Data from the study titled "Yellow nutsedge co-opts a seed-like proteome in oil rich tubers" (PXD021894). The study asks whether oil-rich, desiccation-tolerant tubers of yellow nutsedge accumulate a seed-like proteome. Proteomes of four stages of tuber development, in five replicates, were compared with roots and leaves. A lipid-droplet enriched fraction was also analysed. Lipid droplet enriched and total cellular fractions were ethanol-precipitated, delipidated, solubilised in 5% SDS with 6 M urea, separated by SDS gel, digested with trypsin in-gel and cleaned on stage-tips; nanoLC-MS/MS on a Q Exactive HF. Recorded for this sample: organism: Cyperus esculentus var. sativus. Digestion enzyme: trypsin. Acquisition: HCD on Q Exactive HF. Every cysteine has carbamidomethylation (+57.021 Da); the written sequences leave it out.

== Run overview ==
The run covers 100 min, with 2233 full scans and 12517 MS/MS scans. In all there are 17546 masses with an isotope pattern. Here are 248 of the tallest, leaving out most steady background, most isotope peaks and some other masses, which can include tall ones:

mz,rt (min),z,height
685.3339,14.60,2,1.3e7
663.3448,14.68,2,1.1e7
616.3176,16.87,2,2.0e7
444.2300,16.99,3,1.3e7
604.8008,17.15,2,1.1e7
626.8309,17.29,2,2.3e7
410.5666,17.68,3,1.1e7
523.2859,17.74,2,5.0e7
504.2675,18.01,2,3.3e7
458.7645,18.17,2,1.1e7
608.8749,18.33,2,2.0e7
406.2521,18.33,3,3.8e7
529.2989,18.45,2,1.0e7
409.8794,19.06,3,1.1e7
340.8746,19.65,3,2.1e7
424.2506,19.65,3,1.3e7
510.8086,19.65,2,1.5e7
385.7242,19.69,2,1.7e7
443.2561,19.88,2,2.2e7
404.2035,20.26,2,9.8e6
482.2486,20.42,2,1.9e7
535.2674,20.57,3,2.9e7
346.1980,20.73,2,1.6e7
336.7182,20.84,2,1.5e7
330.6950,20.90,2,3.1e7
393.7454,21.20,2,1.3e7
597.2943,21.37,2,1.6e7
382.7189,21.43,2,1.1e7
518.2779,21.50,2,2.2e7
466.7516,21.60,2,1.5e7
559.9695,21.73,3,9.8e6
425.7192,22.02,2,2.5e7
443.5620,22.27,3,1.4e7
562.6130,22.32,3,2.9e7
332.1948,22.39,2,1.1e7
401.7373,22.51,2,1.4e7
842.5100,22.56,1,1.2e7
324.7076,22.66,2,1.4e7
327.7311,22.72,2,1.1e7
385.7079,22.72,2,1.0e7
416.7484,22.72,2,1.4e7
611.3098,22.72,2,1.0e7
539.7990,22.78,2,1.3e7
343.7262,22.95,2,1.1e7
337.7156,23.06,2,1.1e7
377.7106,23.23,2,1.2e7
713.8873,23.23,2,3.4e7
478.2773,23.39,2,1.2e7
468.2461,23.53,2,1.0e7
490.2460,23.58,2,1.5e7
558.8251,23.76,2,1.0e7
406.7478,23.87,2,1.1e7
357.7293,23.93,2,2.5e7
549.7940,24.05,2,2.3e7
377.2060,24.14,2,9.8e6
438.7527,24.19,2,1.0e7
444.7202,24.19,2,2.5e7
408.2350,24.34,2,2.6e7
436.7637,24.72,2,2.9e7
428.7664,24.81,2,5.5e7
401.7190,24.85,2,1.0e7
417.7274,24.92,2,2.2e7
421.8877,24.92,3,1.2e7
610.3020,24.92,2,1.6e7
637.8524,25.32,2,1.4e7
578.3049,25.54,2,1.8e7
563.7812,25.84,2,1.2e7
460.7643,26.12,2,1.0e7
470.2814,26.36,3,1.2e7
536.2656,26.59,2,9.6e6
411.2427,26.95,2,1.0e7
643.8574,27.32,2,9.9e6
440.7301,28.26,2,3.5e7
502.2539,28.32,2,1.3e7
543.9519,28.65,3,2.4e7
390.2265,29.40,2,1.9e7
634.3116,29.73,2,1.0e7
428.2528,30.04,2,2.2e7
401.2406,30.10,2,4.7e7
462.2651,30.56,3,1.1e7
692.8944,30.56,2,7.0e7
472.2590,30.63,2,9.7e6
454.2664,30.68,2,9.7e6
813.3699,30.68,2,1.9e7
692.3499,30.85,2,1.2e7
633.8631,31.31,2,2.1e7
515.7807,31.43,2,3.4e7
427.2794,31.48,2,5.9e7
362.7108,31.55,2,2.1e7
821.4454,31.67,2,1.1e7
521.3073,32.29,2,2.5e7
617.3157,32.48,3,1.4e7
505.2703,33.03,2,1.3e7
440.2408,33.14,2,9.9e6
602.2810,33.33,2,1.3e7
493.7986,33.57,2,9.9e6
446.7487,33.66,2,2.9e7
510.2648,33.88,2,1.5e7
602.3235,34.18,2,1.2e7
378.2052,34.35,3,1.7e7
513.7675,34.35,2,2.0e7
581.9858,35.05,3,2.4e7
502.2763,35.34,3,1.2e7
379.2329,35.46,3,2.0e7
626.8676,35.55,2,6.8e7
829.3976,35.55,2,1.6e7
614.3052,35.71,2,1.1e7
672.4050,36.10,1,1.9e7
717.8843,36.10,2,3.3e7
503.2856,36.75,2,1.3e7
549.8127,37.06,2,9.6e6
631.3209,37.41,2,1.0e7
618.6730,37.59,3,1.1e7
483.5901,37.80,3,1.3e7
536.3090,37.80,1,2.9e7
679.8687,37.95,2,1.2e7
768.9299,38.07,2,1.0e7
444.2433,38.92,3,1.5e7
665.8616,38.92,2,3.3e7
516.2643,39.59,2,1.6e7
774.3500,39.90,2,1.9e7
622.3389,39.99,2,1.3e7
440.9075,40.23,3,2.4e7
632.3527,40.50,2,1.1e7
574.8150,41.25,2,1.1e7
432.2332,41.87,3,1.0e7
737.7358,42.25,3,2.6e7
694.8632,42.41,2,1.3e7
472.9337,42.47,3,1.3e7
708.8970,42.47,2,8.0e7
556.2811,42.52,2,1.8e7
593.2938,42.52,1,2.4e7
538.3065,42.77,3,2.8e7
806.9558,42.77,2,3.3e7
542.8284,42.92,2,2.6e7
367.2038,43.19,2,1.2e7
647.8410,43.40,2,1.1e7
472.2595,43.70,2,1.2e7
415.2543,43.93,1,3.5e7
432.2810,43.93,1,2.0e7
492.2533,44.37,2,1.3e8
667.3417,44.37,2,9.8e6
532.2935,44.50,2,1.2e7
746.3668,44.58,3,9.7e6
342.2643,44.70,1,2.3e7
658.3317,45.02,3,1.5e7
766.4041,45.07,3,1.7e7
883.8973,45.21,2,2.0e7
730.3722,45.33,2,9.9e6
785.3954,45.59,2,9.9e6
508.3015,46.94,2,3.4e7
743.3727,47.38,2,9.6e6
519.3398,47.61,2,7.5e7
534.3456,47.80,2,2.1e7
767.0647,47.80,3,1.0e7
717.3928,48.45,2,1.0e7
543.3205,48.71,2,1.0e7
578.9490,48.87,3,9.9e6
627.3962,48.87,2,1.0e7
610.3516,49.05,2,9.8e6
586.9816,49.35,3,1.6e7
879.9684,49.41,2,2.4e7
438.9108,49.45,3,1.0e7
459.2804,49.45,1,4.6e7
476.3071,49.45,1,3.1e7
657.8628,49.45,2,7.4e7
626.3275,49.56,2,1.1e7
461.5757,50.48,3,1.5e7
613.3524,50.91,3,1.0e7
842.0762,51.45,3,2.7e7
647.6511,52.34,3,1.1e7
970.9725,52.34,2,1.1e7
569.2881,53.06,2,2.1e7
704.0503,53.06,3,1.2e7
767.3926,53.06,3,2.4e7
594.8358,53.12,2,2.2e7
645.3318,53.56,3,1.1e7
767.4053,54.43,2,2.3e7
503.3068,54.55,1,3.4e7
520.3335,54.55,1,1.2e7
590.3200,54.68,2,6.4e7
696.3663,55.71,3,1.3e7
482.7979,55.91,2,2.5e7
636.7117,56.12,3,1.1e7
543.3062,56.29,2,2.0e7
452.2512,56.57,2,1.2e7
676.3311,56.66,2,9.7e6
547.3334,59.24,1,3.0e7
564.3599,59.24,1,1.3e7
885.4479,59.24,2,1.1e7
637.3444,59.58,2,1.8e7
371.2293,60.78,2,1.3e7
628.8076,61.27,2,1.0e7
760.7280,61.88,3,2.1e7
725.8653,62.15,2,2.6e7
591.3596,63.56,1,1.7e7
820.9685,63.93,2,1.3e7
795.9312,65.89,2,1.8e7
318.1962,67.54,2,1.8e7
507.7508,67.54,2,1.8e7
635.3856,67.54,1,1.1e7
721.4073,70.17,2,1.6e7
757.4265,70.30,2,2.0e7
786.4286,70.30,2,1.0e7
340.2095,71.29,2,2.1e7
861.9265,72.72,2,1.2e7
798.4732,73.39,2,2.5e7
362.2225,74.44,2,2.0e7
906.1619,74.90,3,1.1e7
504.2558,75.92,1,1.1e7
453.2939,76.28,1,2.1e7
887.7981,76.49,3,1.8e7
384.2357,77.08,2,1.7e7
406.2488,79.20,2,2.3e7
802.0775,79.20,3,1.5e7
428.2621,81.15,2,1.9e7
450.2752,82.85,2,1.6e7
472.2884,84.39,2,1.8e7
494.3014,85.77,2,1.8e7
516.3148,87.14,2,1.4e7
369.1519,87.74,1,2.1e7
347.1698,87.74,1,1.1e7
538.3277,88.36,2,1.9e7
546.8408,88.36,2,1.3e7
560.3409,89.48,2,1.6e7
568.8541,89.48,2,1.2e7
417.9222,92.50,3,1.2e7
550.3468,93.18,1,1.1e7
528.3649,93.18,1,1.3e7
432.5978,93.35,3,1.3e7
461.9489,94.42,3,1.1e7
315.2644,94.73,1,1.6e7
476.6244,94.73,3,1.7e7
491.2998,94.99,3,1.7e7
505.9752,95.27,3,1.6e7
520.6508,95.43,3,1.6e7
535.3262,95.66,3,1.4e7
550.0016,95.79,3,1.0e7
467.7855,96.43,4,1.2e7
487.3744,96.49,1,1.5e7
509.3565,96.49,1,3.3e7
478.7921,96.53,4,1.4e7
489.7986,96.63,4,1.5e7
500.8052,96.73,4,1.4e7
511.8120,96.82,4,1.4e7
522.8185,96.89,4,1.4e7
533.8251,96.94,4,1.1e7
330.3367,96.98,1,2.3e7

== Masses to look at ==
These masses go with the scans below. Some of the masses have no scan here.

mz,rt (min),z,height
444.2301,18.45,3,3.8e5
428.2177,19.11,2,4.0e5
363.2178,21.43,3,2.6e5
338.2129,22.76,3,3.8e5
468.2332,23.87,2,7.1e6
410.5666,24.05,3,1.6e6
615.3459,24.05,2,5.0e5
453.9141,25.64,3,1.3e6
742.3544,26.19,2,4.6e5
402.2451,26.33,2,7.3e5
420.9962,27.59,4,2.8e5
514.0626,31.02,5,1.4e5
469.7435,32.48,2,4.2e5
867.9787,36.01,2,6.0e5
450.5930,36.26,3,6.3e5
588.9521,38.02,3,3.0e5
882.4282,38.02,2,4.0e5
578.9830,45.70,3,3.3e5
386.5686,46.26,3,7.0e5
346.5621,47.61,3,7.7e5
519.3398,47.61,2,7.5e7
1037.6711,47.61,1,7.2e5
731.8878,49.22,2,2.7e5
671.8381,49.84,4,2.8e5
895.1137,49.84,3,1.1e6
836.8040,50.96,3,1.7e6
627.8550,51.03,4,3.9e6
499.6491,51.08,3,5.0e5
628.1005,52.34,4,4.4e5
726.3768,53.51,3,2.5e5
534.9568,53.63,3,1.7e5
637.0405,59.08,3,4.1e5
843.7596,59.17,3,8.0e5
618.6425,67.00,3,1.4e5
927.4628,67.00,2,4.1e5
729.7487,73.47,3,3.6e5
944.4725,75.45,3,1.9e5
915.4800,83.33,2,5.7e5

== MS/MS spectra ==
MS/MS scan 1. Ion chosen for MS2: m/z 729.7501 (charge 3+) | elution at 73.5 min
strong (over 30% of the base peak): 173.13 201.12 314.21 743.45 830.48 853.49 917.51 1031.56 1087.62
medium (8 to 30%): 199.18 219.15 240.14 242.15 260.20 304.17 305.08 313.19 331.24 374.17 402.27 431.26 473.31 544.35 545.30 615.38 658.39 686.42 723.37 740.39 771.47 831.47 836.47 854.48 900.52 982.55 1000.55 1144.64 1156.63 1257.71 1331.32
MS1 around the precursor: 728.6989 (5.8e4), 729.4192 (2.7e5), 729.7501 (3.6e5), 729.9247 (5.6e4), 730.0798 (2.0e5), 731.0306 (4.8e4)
Peptide call: QLALKEGLM[Oxidation]VGISSGAAAAAAIK isolated at M+1
Estimated probability: 99%
Close rivals: none found
Ions assigned: int. IS-CO = 173.13 | int. IS = 201.12 | b2 = 242.15 | y2 = 260.20 | b3 = 313.19 | y3-NH3 = 314.21 | y3 = 331.24 | y4 = 402.27 | y5 = 473.31 | y6 = 544.35 | y7 = 615.38 | y8 = 686.42 | y9 = 743.45 | y10 = 830.48 | y11 = 917.51 | b9-H2O = 982.55 | b9 = 1000.55 | y13 = 1087.62 | b11 = 1156.63

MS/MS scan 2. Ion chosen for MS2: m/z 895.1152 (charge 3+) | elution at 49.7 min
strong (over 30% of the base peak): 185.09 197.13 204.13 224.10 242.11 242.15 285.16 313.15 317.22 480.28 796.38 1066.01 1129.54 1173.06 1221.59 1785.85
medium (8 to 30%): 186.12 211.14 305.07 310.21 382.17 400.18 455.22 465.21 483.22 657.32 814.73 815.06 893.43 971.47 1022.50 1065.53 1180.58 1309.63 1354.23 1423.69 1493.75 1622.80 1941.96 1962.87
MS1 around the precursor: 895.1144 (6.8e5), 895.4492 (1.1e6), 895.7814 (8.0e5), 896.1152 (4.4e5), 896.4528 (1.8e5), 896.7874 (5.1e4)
Peptide call: AAVPSGASTGVYEALELRDGGSDYLGK
Estimated probability: 99%
Close rivals: none found
Ions assigned: int. PS = 185.09 | y2-H2O = 186.12 | int. VP = 197.13 | y2 = 204.13 | int. PSG-H2O = 224.10 | int. PSG = 242.11 | b3 = 242.15 | int. PSGA = 313.15 | y3 = 317.22 | int. PSGAS = 400.18 | y4 = 480.28 | y8 = 796.38 | y16²⁺ = 893.43 | y18²⁺ = 971.47 | y20²⁺ = 1065.53 | y22²⁺ = 1129.54 | y23²⁺ = 1173.06 | y11 = 1180.58 | y24²⁺ = 1221.59 | y12 = 1309.63 | y14 = 1493.75 | y15 = 1622.80 | y16 = 1785.85 | y18 = 1941.96

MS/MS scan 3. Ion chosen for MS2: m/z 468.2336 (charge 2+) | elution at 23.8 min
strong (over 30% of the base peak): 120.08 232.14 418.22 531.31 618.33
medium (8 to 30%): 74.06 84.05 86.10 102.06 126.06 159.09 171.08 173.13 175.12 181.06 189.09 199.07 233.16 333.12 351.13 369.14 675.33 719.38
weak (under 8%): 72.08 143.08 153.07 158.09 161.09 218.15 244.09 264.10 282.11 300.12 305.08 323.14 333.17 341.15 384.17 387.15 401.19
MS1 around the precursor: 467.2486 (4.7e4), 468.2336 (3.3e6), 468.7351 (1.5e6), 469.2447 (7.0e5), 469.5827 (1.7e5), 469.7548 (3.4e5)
Peptide call: ESTSLWGR
Estimated probability: 99%
Close rivals: none found
Ions assigned: imm. T = 74.06 | imm. E-H2O = 84.05 | imm. L/I = 86.10 | a1 = 102.06 | y1-NH3 = 158.09 | imm. W = 159.09 | y1 = 175.12 | a2 = 189.09 | b2-H2O = 199.07 | y2 = 232.14 | b3-H2O = 300.12 | b4-H2O = 387.15 | y3-NH3 = 401.19 | y3 = 418.22 | y4 = 531.31 | y5 = 618.33 | y6 = 719.38

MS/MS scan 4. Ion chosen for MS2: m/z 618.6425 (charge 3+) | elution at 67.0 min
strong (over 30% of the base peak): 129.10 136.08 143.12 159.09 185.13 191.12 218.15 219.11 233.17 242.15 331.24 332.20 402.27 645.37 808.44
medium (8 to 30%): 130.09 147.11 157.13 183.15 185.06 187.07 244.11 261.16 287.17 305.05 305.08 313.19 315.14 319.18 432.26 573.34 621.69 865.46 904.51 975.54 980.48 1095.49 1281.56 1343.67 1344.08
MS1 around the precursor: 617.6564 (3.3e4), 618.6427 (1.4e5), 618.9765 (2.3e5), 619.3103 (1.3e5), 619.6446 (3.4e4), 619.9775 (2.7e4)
Peptide call: AFIAGIADDN[Deamidated]GYGWAIAK
Estimated probability: 98%
Close rivals: none found
Ions assigned: y1-H2O = 129.10 | y1-NH3 = 130.09 | imm. Y = 136.08 | y1 = 147.11 | int. IA-CO = 157.13 | imm. W = 159.09 | int. IA = 185.13 | int. AD = 187.07 | a2 = 191.12 | y2 = 218.15 | b2 = 219.11 | int. FI-CO = 233.17 | int. IAG = 242.15 | int. GW = 244.11 | int. FI = 261.16 | int. AGIA = 313.19 | int. GWA = 315.14 | y3 = 331.24 | b3 = 332.20 | y4 = 402.27 | b6 = 573.34 | y6 = 645.37 | y7 = 808.44 | y8 = 865.46 | y9 = 980.48 | y12 = 1281.56

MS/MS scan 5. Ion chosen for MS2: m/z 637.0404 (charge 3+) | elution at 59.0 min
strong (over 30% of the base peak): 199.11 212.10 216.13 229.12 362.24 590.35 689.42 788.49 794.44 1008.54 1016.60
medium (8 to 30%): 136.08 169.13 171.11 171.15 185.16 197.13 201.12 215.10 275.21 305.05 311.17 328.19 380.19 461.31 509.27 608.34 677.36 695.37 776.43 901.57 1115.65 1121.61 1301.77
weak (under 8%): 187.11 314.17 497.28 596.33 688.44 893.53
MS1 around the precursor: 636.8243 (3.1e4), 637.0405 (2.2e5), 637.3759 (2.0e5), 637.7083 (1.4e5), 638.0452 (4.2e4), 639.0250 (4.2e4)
Peptide call: VPTPNVSVVDLVVQ[Deamidated]VSKK
Estimated probability: 95%
Close rivals: none found
Ions assigned: a2 = 169.13 | int. PT-CO = 171.11 | int. VS = 187.11 | b2 = 197.13 | int. PT = 199.11 | int. DL-CO = 201.12 | int. PN = 212.10 | int. VD = 215.10 | int. SK = 216.13 | int. DL = 229.12 | y2 = 275.21 | int. PNV = 311.17 | int. VVD = 314.17 | int. VDL = 328.19 | y3 = 362.24 | y4 = 461.31 | int. PNVSV = 497.28 | b5 = 509.27 | y5 = 590.35 | b6 = 608.34 | b7-H2O = 677.36 | y6 = 689.42 | b7 = 695.37 | b8-H2O = 776.43 | y7 = 788.49 | b8 = 794.44 | y8 = 901.57 | b10 = 1008.54 | y9 = 1016.60 | y10 = 1115.65 | b11 = 1121.61 | y12 = 1301.77

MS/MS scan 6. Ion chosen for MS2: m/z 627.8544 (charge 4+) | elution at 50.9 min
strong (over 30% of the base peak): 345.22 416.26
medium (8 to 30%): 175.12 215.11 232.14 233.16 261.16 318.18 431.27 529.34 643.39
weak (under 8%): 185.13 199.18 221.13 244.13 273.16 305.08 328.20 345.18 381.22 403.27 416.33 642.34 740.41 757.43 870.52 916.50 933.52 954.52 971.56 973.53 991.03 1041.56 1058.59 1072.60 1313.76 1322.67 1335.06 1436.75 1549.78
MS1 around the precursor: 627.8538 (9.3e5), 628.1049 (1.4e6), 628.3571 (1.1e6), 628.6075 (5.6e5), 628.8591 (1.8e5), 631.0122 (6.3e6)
Peptide call: GLFIIDKEGVIQHSTINNLAIGR
Estimated probability: 99%
Close rivals: none found
Ions assigned: y1 = 175.12 | int. LA = 185.13 | y2-NH3 = 215.11 | y2 = 232.14 | int. LF-CO = 233.16 | int. DK = 244.13 | int. LF = 261.16 | b3 = 318.18 | y3-NH3 = 328.20 | y3 = 345.22 | a4 = 403.27 | y4 = 416.26 | b4 = 431.27 | y5 = 529.34 | y6 = 643.39 | y7-NH3 = 740.41 | y7 = 757.43 | y8 = 870.52 | b8 = 916.50 | b17²⁺ = 933.52 | y9-NH3 = 954.52 | y9 = 971.56 | b9 = 973.53 | y10-NH3 = 1041.56 | y10 = 1058.59 | b10 = 1072.60 | b12 = 1313.76

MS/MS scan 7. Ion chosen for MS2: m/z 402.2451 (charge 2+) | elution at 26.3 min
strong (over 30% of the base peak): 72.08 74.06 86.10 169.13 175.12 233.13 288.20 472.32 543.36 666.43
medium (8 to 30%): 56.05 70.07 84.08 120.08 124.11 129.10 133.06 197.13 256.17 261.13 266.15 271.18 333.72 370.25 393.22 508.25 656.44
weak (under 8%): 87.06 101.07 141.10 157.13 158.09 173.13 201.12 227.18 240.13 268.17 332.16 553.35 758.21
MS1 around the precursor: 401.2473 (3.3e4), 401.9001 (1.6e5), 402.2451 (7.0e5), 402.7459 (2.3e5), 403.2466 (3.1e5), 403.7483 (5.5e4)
Peptide call: M[Oxidation]LAAILR
Estimated probability: 98%
Close rivals: none found
Ions assigned: imm. L/I = 86.10 | y1-NH3 = 158.09 | y1 = 175.12 | b2-CH4SO = 197.13 | int. IL = 227.18 | a2 = 233.13 | int. LAA = 256.17 | b2 = 261.13 | b3-CH4SO = 268.17 | y2-NH3 = 271.18 | y2 = 288.20 | b3 = 332.16 | parent-CH4SO²⁺ = 370.25 | y4 = 472.32 | y5 = 543.36 | y6 = 656.44

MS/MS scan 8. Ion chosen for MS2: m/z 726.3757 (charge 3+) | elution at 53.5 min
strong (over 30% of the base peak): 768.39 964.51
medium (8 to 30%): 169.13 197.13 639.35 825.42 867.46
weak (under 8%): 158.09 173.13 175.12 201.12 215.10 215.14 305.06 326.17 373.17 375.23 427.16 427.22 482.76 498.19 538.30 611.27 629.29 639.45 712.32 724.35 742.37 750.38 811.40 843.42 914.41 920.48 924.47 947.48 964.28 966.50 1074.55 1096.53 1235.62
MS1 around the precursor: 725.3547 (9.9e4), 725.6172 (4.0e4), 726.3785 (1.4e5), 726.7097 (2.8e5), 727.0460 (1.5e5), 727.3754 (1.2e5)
Peptide call: AGGVESGALTVDGVPVDTYLTR
Estimated probability: 90%
Close rivals: none found
Ions assigned: a3 = 158.09 | int. VP-CO = 169.13 | int. TV-CO = 173.13 | y1 = 175.12 | int. VP = 197.13 | int. TV = 201.12 | int. VD = 215.10 | int. LT = 215.14 | int. GVES = 373.17 | y8²⁺ = 482.76 | b8-H2O = 611.27 | b8 = 629.29 | b9-H2O = 724.35 | b9 = 742.37 | y6-H2O = 750.38 | y6 = 768.39 | b10-H2O = 825.42 | b10 = 843.42 | y7 = 867.46 | b11-H2O = 924.47 | y8-NH3 = 947.48 | y8 = 964.51 | b13-H2O = 1096.53 | y11 = 1235.62

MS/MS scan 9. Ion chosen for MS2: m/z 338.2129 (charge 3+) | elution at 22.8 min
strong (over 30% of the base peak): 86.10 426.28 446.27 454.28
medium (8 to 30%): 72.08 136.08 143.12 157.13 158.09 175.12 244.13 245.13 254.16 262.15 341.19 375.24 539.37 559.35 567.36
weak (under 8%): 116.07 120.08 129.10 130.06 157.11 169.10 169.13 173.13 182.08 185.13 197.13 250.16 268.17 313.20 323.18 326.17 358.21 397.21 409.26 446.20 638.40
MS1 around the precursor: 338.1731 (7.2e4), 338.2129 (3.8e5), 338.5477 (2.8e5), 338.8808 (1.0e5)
Peptide call: RPSILALSR
Estimated probability: 99%
Close rivals: none found
Ions assigned: imm. L/I = 86.10 | y1-H2O = 157.11 | int. LA-CO = 157.13 | y1-NH3 = 158.09 | y1 = 175.12 | int. LA = 185.13 | y2-NH3 = 245.13 | b2 = 254.16 | y2 = 262.15 | a3 = 313.20 | b3-H2O = 323.18 | b3 = 341.19 | y3-NH3 = 358.21 | y3 = 375.24 | a4 = 426.28 | y4 = 446.27 | b4 = 454.28 | y5 = 559.35 | b5 = 567.36 | b6 = 638.40

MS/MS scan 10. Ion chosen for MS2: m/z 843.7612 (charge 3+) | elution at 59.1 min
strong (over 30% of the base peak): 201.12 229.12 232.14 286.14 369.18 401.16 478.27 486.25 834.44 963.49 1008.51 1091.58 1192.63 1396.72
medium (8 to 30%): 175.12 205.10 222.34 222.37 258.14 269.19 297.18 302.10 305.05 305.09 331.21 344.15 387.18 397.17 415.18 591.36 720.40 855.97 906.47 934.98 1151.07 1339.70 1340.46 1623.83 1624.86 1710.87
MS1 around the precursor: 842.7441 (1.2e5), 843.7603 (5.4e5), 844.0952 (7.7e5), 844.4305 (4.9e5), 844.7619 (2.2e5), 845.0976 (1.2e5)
Peptide call: VEDGIFGTSGGIGFTKENELFVGR
Estimated probability: 99%
Close rivals: none found
Ions assigned: y1 = 175.12 | a2 = 201.12 | int. FG = 205.10 | b2 = 229.12 | y2 = 232.14 | int. KE = 258.14 | int. DGI = 286.14 | int. EDG = 302.10 | y3 = 331.21 | b3 = 344.15 | b4 = 401.16 | int. EDGI = 415.18 | y4 = 478.27 | y5 = 591.36 | y6 = 720.40 | y7 = 834.44 | y17²⁺ = 906.47 | y18²⁺ = 934.98 | y8 = 963.49 | y19²⁺ = 1008.51 | y9 = 1091.58 | y22²⁺ = 1151.07 | y10 = 1192.63 | y11 = 1339.70 | y12 = 1396.72 | y15 = 1623.83 | y16 = 1710.87

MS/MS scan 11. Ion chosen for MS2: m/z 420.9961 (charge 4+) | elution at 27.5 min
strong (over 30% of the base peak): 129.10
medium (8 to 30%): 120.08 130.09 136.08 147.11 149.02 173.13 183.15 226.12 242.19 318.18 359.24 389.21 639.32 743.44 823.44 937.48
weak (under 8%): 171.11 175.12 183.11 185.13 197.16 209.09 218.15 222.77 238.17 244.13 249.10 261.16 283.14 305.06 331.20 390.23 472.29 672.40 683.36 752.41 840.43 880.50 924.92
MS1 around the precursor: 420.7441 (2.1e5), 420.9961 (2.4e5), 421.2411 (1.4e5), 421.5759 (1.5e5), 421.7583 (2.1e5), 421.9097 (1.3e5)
Peptide call: KIPLYQHIANLAGNK isolated at M+1
Estimated probability: 95%
Close rivals: none found
Ions assigned: y1-H2O = 129.10 | y1-NH3 = 130.09 | imm. Y = 136.08 | y1 = 147.11 | b4-NH3²⁺ = 218.15 | b2 = 242.19 | y2-NH3 = 244.13 | y2 = 261.16 | y3 = 318.18 | y4 = 389.21 | int. PLYQH = 639.32 | b6 = 743.44 | int. PLYQHI = 752.41 | b7 = 880.50

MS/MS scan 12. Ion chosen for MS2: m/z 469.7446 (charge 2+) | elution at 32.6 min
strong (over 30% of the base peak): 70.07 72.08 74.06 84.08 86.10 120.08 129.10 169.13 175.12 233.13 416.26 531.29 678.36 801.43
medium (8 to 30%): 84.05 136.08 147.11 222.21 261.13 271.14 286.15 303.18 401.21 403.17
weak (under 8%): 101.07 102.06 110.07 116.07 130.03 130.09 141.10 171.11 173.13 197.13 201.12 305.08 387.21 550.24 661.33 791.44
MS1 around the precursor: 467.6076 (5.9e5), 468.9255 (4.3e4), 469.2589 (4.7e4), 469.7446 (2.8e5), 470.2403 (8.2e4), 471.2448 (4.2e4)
Peptide call: M[Oxidation]LFDIQR
Estimated probability: 99%
Close rivals: none found
Ions assigned: imm. Q-NH3 = 84.05 | imm. L/I = 86.10 | imm. Q = 101.07 | imm. F = 120.08 | y1 = 175.12 | b2-CH4SO = 197.13 | a2 = 233.13 | b2 = 261.13 | y2-NH3 = 286.15 | y2 = 303.18 | y3 = 416.26 | y4 = 531.29 | y5-NH3 = 661.33 | y5 = 678.36 | y6 = 791.44

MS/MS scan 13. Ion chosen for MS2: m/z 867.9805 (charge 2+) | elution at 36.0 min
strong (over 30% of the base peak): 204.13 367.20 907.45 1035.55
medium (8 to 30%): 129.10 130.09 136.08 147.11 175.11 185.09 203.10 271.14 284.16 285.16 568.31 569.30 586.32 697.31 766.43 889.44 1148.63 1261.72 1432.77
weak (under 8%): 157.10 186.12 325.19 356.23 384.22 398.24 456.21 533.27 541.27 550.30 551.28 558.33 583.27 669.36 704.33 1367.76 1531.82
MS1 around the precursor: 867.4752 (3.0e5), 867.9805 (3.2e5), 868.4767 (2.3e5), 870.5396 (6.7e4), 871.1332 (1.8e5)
Peptide call: TTVGNLLKPLNSEYGK isolated at M+1
Estimated probability: 99%
Close rivals: none found
Ions assigned: y1-H2O = 129.10 | y1-NH3 = 130.09 | imm. Y = 136.08 | y1 = 147.11 | int. VG = 157.10 | a2 = 175.11 | b2-H2O = 185.09 | y2-H2O = 186.12 | b2 = 203.10 | y2 = 204.13 | int. VGN = 271.14 | b3-H2O = 284.16 | int. GNL = 285.16 | int. PLN = 325.19 | y3 = 367.20 | int. VGNL = 384.22 | int. GNLL = 398.24 | b5-NH3 = 456.21 | a6 = 558.33 | b6-H2O = 568.31 | b6-NH3 = 569.30 | y5 = 583.27 | b6 = 586.32 | y6 = 697.31 | int. PLNSEY = 704.33 | y14²⁺ = 766.43 | y8-H2O = 889.44 | y8 = 907.45 | y9 = 1035.55 | y10 = 1148.63 | y11 = 1261.72 | b13 = 1367.76 | y13 = 1432.77 | y14 = 1531.82

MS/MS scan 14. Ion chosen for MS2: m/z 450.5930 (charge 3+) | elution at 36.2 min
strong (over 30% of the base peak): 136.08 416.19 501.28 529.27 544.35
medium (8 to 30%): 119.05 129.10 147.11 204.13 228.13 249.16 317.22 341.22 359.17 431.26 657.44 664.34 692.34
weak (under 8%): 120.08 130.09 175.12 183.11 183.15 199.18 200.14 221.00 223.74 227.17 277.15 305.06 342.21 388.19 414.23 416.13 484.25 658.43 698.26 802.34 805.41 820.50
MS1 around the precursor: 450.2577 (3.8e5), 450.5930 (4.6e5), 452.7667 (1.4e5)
Peptide call: RSDGIYIINLGK isolated at M+1
Estimated probability: 99%
Close rivals: none found
Ions assigned: y1-H2O = 129.10 | y1-NH3 = 130.09 | imm. Y = 136.08 | y1 = 147.11 | int. II-CO = 199.18 | int. IN-CO = 200.14 | y2 = 204.13 | int. II = 227.17 | int. IN = 228.13 | int. IY-CO = 249.16 | int. IY = 277.15 | y3 = 317.22 | int. IIN = 341.22 | b3 = 359.17 | a4 = 388.19 | y4-NH3 = 414.23 | b4 = 416.19 | y4 = 431.26 | a5 = 501.28 | b5 = 529.27 | y5 = 544.35 | y6 = 657.44 | a6 = 664.34 | b6 = 692.34 | b7 = 805.41 | y7 = 820.50

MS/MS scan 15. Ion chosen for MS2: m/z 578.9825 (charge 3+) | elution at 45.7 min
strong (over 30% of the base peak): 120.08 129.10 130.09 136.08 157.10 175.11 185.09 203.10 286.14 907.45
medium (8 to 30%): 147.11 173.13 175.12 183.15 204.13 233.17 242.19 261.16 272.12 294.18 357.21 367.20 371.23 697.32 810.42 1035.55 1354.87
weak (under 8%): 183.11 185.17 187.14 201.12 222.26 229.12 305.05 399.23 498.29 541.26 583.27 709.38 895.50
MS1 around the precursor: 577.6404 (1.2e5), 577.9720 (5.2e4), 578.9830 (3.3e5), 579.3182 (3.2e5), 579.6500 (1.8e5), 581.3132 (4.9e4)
Peptide call: TTVGN[Deamidated]LLKPLNSEYGK
Estimated probability: 75%
Close rivals: TTVGNLLKPLNSEYGK isolated at M+1 (15%)
Ions assigned under the best match: y1-H2O = 129.10 | y1-NH3 = 130.09 | imm. Y = 136.08 | y1 = 147.11 | int. VG = 157.10 | int. TV-CO = 173.13 | a2 = 175.11 | int. TV-H2O = 183.11 | b2-H2O = 185.09 | int. TV = 201.12 | b2 = 203.10 | y2 = 204.13 | int. N[Deamidated]L = 229.12 | int. LK = 242.19 | int. VGN[Deamidated] = 272.12 | int. GN[Deamidated]L = 286.14 | y3 = 367.20 | int. GN[Deamidated]LL = 399.23 | int. PLNSE = 541.26 | y5 = 583.27 | y6 = 697.32 | y8 = 907.45 | y9 = 1035.55

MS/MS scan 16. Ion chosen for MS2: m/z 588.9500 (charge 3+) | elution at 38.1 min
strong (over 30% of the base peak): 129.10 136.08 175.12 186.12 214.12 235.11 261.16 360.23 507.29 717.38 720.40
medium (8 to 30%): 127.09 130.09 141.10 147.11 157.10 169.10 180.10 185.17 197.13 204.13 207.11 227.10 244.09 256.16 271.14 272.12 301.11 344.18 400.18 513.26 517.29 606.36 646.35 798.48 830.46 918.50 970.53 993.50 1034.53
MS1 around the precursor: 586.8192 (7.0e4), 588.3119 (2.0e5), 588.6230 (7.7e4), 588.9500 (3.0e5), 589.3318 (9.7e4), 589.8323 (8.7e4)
Peptide call: VGDQLEESGENVFVGGK isolated at M+1
Estimated probability: 98%
Close rivals: none found
Ions assigned: a2 = 129.10 | y1-NH3 = 130.09 | y1 = 147.11 | b2 = 157.10 | y2-H2O = 186.12 | y2 = 204.13 | int. VGG = 214.12 | y3 = 261.16 | b3 = 272.12 | int. GDQ = 301.11 | y4 = 360.23 | b4 = 400.18 | y5 = 507.29 | b5 = 513.26 | y6 = 606.36 | y7 = 720.40 | y10 = 993.50

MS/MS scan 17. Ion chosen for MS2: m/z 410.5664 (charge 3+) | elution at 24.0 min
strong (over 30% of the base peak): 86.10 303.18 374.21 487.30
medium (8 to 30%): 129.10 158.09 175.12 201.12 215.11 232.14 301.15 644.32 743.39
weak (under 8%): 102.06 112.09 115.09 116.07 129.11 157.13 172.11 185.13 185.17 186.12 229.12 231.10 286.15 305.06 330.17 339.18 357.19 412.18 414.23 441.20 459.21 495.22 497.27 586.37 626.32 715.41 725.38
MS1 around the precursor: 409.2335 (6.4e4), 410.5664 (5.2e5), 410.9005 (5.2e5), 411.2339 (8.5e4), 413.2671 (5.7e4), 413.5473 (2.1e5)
Peptide call: GKDITEVIAAGR
Estimated probability: 98%
Close rivals: none found
Ions assigned: imm. L/I = 86.10 | imm. E = 102.06 | imm. R-NH3 = 112.09 | imm. R = 129.11 | int. IA-CO = 157.13 | y1-NH3 = 158.09 | y1 = 175.12 | int. IA = 185.13 | b2 = 186.12 | int. DI-CO = 201.12 | y2-NH3 = 215.11 | int. DI = 229.12 | int. TE = 231.10 | y2 = 232.14 | y3-NH3 = 286.15 | b3 = 301.15 | y3 = 303.18 | int. DIT = 330.17 | y4-NH3 = 357.19 | y4 = 374.21 | b4 = 414.23 | int. DITE = 459.21 | y5 = 487.30 | b5-H2O = 497.27 | y6 = 586.37 | b6-H2O = 626.32 | b6 = 644.32 | y7 = 715.41 | b7-H2O = 725.38 | b7 = 743.39

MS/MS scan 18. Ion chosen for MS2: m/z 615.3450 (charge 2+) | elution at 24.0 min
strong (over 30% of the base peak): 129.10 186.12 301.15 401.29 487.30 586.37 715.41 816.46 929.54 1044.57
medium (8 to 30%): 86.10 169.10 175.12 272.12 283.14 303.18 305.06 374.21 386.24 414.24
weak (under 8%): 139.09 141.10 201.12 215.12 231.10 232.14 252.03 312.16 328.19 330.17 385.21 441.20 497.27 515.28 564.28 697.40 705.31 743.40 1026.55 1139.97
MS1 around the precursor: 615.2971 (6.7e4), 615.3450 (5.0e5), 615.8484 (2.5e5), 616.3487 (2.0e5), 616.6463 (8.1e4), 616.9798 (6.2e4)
Same neutral mass as scan 17, in a different charge state and at about the same time. Recurring here: that scan's b7, y1, y2, y3, y4, y5, y6 and y7.
Peptide call: GKDITEVIAAGR
Estimated probability: 99%
Close rivals: none found
Ions assigned: imm. L/I = 86.10 | b2-NH3 = 169.10 | y1 = 175.12 | b2 = 186.12 | y2-NH3 = 215.12 | int. TE = 231.10 | y2 = 232.14 | b3-H2O = 283.14 | b3 = 301.15 | y3 = 303.18 | int. DIT-H2O = 312.16 | int. DIT = 330.17 | y4 = 374.21 | a4 = 386.24 | b4 = 414.24 | y5 = 487.30 | b5-H2O = 497.27 | b5 = 515.28 | y6 = 586.37 | y7-H2O = 697.40 | y7 = 715.41 | b7 = 743.40 | y8 = 816.46 | y9 = 929.54 | y10 = 1044.57

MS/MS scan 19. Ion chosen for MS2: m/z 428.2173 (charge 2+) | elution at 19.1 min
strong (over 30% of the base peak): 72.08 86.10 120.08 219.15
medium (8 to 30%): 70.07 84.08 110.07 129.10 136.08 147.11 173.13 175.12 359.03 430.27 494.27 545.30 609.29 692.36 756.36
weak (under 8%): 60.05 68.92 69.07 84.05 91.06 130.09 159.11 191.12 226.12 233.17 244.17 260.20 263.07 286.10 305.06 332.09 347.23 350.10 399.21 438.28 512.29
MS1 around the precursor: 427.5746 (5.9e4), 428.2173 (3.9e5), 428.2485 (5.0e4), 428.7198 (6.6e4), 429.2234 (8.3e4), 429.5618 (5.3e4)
Peptide call: VFDM[Oxidation]SIK
Estimated probability: 99%
Close rivals: none found
Ions assigned: imm. S = 60.05 | imm. V = 72.08 | imm. K-NH3 = 84.08 | imm. L/I = 86.10 | imm. F = 120.08 | y1-H2O = 129.10 | y1-NH3 = 130.09 | y1 = 147.11 | a2 = 219.15 | y2 = 260.20 | int. DM[Oxidation] = 263.07 | int. DM[Oxidation]S-H2O = 332.09 | y3 = 347.23 | int. DM[Oxidation]S = 350.10 | y4-CH4SO = 430.27 | y4 = 494.27 | y5-CH4SO = 545.30 | y5 = 609.29 | y6-CH4SO = 692.36 | y6 = 756.36

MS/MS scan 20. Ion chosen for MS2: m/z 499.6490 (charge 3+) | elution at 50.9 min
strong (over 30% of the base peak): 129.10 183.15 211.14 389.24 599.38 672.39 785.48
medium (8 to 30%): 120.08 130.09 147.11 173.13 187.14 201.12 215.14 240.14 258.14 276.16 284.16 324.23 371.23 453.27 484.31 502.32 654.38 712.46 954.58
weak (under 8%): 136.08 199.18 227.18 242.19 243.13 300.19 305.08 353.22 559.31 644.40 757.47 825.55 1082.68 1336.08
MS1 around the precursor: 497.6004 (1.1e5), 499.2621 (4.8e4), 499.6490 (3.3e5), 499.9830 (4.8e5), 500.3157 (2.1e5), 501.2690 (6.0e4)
Peptide call: ITSIKEILPILEK
Estimated probability: 99%
Close rivals: none found
Ions assigned: y1-H2O = 129.10 | y1-NH3 = 130.09 | y1 = 147.11 | int. SI-CO = 173.13 | int. LP-CO = 183.15 | a2 = 187.14 | int. IL-CO = 199.18 | int. SI = 201.12 | int. LP = 211.14 | b2 = 215.14 | int. IL = 227.18 | int. IK = 242.19 | int. EI = 243.13 | y2-H2O = 258.14 | y2 = 276.16 | b3-H2O = 284.16 | y5²⁺ = 300.19 | int. ILP = 324.23 | y3-H2O = 371.23 | y3 = 389.24 | int. EILP = 453.27 | y4-H2O = 484.31 | y4 = 502.32 | y5 = 599.38 | b6-H2O = 654.38 | b6 = 672.39 | y6 = 712.46 | b7 = 785.48 | y7 = 825.55 | y8 = 954.58 | y9 = 1082.68

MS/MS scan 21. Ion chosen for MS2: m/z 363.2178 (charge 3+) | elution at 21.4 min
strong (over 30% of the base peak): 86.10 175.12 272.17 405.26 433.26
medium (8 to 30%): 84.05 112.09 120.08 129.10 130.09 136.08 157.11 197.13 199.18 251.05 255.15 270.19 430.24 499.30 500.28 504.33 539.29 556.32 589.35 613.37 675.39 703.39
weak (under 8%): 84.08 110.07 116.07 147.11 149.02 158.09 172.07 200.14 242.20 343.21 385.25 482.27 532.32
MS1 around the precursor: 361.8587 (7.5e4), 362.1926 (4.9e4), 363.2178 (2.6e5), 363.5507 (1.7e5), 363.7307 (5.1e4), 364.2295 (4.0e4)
Peptide call: RVYIGNIPR
Estimated probability: 99%
Close rivals: none found
Ions assigned: imm. L/I = 86.10 | imm. R-NH3 = 112.09 | b2-NH3²⁺ = 120.08 | imm. Y = 136.08 | y1-H2O = 157.11 | y1-NH3 = 158.09 | int. GN = 172.07 | y1 = 175.12 | y2-NH3 = 255.15 | y2 = 272.17 | y3 = 385.25 | y4-NH3 = 482.27 | y4 = 499.30 | a4 = 504.33 | b4 = 532.32 | y5-NH3 = 539.29 | y5 = 556.32 | b5 = 589.35 | a6 = 675.39 | b6 = 703.39

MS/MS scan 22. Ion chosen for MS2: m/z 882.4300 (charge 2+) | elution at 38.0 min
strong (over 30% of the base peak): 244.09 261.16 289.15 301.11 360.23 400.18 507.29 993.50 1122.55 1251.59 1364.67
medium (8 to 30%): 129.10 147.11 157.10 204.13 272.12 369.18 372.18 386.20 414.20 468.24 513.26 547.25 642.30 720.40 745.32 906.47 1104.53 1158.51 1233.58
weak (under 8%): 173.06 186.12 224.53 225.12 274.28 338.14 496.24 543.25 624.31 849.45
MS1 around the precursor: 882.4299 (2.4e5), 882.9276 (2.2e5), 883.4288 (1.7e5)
Peptide call: VGDQLEESGENVFVGGK
Estimated probability: 99%
Close rivals: none found
Ions assigned: a2 = 129.10 | y1 = 147.11 | b2 = 157.10 | int. GD = 173.06 | y2-H2O = 186.12 | y2 = 204.13 | int. DQ = 244.09 | y3 = 261.16 | b3 = 272.12 | int. GDQ = 301.11 | y4 = 360.23 | b4 = 400.18 | int. GDQL = 414.20 | b5-NH3 = 496.24 | y5 = 507.29 | b5 = 513.26 | b6-H2O = 624.31 | b6 = 642.30 | y7 = 720.40 | y8 = 849.45 | y9 = 906.47 | y10 = 993.50 | y11-H2O = 1104.53 | y11 = 1122.55 | y12-H2O = 1233.58 | y12 = 1251.59 | y13 = 1364.67

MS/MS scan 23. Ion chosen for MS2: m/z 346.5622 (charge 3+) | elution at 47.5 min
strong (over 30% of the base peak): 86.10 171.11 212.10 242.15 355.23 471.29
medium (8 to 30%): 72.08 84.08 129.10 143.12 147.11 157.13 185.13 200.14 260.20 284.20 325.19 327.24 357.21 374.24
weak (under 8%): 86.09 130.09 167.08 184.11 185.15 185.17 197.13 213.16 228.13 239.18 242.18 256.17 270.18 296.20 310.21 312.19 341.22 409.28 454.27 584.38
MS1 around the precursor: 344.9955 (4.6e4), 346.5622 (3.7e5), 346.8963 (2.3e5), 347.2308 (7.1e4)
Peptide call: AVALVLPNLK
Estimated probability: 99%
Close rivals: none found
Ions assigned: imm. V = 72.08 | imm. K-NH3 = 84.08 | imm. L/I = 86.10 | y1-H2O = 129.10 | y1-NH3 = 130.09 | a2 = 143.12 | y1 = 147.11 | int. AL-CO = 157.13 | b2 = 171.11 | int. PN-CO = 184.11 | int. AL = 185.13 | int. LV-CO = 185.17 | int. NL-CO = 200.14 | int. PN = 212.10 | int. LV = 213.16 | int. NL = 228.13 | b3 = 242.15 | y2-H2O = 242.18 | y2 = 260.20 | int. VAL = 284.20 | int. VLP = 310.21 | int. LPN = 325.19 | a4 = 327.24 | b4 = 355.23 | y3-NH3 = 357.21 | y3 = 374.24 | y4-NH3 = 454.27 | y4 = 471.29 | y5 = 584.38

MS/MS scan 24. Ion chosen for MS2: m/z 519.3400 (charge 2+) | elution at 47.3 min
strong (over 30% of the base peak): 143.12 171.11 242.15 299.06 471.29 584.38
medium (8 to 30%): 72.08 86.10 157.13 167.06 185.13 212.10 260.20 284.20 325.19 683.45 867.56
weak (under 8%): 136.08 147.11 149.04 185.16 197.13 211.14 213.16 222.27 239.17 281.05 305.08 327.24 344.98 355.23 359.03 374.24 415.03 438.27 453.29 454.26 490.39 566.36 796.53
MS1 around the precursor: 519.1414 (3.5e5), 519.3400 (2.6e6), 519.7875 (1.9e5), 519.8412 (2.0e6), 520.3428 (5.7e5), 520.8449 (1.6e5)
The same neutral mass as scan 23, in a different charge state and at about the same time. The peaks in common include that scan's b2, b3, b4, y1, y2, y3, y4 and y5.
Peptide call: AVALVLPNLK
Estimated probability: 99%
Close rivals: none found
Ions assigned: imm. V = 72.08 | imm. L/I = 86.10 | a2 = 143.12 | y1 = 147.11 | int. AL-CO = 157.13 | b2 = 171.11 | int. AL = 185.13 | int. LV-CO = 185.16 | int. LP = 211.14 | int. PN = 212.10 | int. LV = 213.16 | b3 = 242.15 | y2 = 260.20 | int. VAL = 284.20 | int. LPN = 325.19 | a4 = 327.24 | b4 = 355.23 | y3 = 374.24 | int. LPNL = 438.27 | y4-H2O = 453.29 | y4-NH3 = 454.26 | y4 = 471.29 | y5 = 584.38 | y6 = 683.45 | y7 = 796.53

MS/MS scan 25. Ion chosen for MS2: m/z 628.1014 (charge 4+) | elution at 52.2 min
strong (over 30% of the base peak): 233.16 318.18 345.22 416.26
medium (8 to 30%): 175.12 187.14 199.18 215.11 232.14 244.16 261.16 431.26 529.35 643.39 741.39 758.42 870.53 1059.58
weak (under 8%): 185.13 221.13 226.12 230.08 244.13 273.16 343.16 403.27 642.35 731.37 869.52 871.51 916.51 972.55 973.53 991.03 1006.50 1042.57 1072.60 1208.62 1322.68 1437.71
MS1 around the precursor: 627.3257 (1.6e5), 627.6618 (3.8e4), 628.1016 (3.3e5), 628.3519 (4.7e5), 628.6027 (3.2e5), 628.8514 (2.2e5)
Against scan 6, the neutral mass is about 0.99 Da heavier. The peaks in common include that scan's b9, b10, y1, y2, y3, y4, y5 and y6. Moved by the same mass: that scan's y7 to 758.42, y8 to 871.51, y9 to 972.55, y10 to 1059.58.
Peptide call: GLFIIDKEGVIQHSTIN[Deamidated]NLAIGR
Estimated probability: 95%
Close rivals: none found
Ions assigned: y1 = 175.12 | int. LA = 185.13 | y2-NH3 = 215.11 | int. N[Deamidated]N = 230.08 | y2 = 232.14 | int. LF-CO = 233.16 | int. DK = 244.13 | int. LF = 261.16 | b3 = 318.18 | int. IN[Deamidated]N = 343.16 | y3 = 345.22 | a4 = 403.27 | y4 = 416.26 | b4 = 431.26 | y5 = 529.35 | y6 = 643.39 | y7-NH3 = 741.39 | y7 = 758.42 | y8 = 871.51 | y9 = 972.55 | b9 = 973.53 | b18²⁺ = 991.03 | y10 = 1059.58 | b10 = 1072.60

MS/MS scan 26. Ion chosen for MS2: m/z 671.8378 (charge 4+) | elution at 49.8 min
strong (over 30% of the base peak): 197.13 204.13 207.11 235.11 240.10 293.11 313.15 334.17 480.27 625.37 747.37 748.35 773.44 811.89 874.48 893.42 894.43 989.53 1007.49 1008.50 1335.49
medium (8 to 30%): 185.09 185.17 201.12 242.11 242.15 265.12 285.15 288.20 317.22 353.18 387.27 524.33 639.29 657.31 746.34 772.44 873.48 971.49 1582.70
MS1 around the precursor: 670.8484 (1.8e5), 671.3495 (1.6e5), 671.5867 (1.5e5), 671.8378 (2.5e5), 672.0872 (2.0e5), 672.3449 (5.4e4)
Peptide call: AAVPSGASTGVYEALELRDGGSDYLGK isolated at M+1
Estimated probability: 90%
Close rivals: none found
Ions assigned: y2 = 204.13 | int. PSG = 242.11 | b3 = 242.15 | int. PSGA = 313.15 | y3 = 317.22 | int. YLG = 334.17 | y4 = 480.27 | y14²⁺ = 747.37 | y15²⁺ = 811.89 | y16²⁺ = 893.42 | y18²⁺ = 971.49

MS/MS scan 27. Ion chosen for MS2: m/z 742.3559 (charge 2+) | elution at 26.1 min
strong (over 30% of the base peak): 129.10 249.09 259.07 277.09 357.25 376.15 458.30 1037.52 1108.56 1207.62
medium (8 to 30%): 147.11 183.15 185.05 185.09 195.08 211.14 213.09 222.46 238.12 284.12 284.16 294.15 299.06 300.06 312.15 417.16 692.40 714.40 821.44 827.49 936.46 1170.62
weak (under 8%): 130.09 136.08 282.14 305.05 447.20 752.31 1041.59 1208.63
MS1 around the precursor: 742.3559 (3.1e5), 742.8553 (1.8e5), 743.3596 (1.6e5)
Peptide call: M[Oxidation]EVATDESFTPIK
Estimated probability: 99%
Close rivals: none found
Ions assigned: y1-H2O = 129.10 | y1-NH3 = 130.09 | y1 = 147.11 | int. PI-CO = 183.15 | int. PI = 211.14 | b2-CH4SO = 213.09 | a2 = 249.09 | b2-H2O = 259.07 | b2 = 277.09 | b3-CH4SO = 312.15 | y3 = 357.25 | b3 = 376.15 | int. ATDE = 417.16 | b4 = 447.20 | y4 = 458.30 | y6 = 692.40 | y7 = 821.44 | y8 = 936.46 | y9 = 1037.52 | y10 = 1108.56 | y11 = 1207.62

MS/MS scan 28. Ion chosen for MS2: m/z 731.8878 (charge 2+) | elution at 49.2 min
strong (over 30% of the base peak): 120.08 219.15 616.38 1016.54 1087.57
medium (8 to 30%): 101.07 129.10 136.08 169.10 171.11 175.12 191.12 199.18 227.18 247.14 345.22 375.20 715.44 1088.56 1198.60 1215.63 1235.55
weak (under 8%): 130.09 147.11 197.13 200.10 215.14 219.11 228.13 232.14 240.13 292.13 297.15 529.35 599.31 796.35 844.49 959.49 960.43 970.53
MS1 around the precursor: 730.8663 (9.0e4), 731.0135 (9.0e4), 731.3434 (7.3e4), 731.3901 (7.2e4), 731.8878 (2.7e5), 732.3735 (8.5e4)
Peptide call: no peptide assigned

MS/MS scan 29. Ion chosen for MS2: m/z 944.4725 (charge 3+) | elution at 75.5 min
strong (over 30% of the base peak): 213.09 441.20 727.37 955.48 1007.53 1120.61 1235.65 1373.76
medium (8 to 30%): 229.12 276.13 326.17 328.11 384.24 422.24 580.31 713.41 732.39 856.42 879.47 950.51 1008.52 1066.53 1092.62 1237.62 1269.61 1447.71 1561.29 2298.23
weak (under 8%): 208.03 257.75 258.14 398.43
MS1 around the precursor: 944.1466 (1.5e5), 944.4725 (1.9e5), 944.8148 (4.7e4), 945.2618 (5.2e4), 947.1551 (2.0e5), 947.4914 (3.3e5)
Peptide call: TLFRDVFAGIDPDLDAQVEFGTFQK isolated at M+2
Estimated probability: 98%
Close rivals: none found
Ions assigned: int. DP = 213.09 | int. ID = 229.12 | y2-NH3 = 258.14 | int. FQ = 276.13 | int. IDP = 326.17 | int. DPD = 328.11 | y3 = 422.24 | int. IDPD = 441.20 | y5 = 580.31 | y6 = 727.37 | b6 = 732.39 | y7 = 856.42 | b7 = 879.47 | b8 = 950.51 | y8 = 955.48 | b9 = 1007.53 | y9-NH3 = 1066.53 | b10 = 1120.61 | b11 = 1235.65 | y11 = 1269.61 | b13 = 1447.71

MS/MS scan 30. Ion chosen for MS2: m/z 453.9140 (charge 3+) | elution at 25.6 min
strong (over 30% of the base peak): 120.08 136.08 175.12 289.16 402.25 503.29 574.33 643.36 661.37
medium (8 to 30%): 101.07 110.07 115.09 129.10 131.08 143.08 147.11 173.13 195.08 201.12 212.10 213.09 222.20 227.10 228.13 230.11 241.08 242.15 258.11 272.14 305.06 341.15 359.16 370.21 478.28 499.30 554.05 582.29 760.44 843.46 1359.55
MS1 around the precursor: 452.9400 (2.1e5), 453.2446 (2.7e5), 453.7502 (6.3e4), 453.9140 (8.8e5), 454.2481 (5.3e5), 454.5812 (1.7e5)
Peptide call: AAVQETVSATLNR
Estimated probability: 99%
Close rivals: none found
Ions assigned: imm. Q = 101.07 | a2 = 115.09 | b2 = 143.08 | int. TV-CO = 173.13 | y1 = 175.12 | int. TV = 201.12 | int. VQ = 228.13 | int. QE-CO = 230.11 | b3 = 242.15 | int. QE = 258.11 | y2-NH3 = 272.14 | y2 = 289.16 | int. QET-H2O = 341.15 | int. QET = 359.16 | b4 = 370.21 | y3 = 402.25 | y4 = 503.29 | y5 = 574.33 | b6-H2O = 582.29 | y6-H2O = 643.36 | y6 = 661.37 | y7 = 760.44 | y8-H2O = 843.46

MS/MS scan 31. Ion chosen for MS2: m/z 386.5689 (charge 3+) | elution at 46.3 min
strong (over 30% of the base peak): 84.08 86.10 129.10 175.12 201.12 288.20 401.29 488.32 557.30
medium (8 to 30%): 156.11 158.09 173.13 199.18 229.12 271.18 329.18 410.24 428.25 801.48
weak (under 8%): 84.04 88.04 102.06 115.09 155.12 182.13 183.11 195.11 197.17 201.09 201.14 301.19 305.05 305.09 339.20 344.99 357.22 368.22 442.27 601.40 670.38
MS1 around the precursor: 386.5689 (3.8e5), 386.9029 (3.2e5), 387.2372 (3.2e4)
Peptide call: DLKAELSLLR
Estimated probability: 99%
Close rivals: none found
Ions assigned: imm. E-H2O = 84.04 | imm. K-NH3 = 84.08 | imm. L/I = 86.10 | a1 = 88.04 | imm. E = 102.06 | y1-NH3 = 158.09 | y1 = 175.12 | int. AE = 201.09 | a2 = 201.12 | y3²⁺ = 201.14 | b2 = 229.12 | y2-NH3 = 271.18 | y2 = 288.20 | int. KAE = 329.18 | b3-H2O = 339.20 | b3 = 357.22 | y3 = 401.29 | b4-H2O = 410.24 | b4 = 428.25 | int. LKAE = 442.27 | y4 = 488.32 | b5 = 557.30 | y5 = 601.40 | b6 = 670.38 | y7 = 801.48

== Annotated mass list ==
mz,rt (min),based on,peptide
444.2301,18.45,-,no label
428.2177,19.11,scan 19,VFDM[Oxidation]SIK
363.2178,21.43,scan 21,RVYIGNIPR
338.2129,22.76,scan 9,RPSILALSR
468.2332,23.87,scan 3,ESTSLWGR
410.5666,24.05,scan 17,GKDITEVIAAGR
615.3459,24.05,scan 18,GKDITEVIAAGR
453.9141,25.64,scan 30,AAVQETVSATLNR
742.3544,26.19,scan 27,M[Oxidation]EVATDESFTPIK
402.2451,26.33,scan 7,M[Oxidation]LAAILR
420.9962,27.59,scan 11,KIPLYQHIANLAGNK isolated at M+1
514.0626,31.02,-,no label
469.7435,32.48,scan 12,M[Oxidation]LFDIQR
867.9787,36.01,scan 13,TTVGNLLKPLNSEYGK isolated at M+1
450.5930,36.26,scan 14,RSDGIYIINLGK isolated at M+1
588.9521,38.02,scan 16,VGDQLEESGENVFVGGK isolated at M+1
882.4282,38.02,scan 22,VGDQLEESGENVFVGGK
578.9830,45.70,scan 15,TTVGN[Deamidated]LLKPLNSEYGK (uncertain)
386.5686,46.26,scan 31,DLKAELSLLR
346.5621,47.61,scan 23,AVALVLPNLK
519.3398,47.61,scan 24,AVALVLPNLK
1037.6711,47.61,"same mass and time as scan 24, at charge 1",AVALVLPNLK
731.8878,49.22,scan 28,no label
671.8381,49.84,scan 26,AAVPSGASTGVYEALELRDGGSDYLGK isolated at M+1
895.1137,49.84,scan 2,AAVPSGASTGVYEALELRDGGSDYLGK
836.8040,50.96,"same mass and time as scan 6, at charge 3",GLFIIDKEGVIQHSTINNLAIGR
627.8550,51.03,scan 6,GLFIIDKEGVIQHSTINNLAIGR
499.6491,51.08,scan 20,ITSIKEILPILEK
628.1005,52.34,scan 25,GLFIIDKEGVIQHSTIN[Deamidated]NLAIGR
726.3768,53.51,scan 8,AGGVESGALTVDGVPVDTYLTR
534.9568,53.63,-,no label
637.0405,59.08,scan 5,VPTPNVSVVDLVVQ[Deamidated]VSKK
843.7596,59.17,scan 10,VEDGIFGTSGGIGFTKENELFVGR
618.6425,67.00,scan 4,AFIAGIADDN[Deamidated]GYGWAIAK
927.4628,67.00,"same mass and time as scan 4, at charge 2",AFIAGIADDN[Deamidated]GYGWAIAK
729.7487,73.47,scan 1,QLALKEGLM[Oxidation]VGISSGAAAAAAIK isolated at M+1
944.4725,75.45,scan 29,TLFRDVFAGIDPDLDAQVEFGTFQK isolated at M+2
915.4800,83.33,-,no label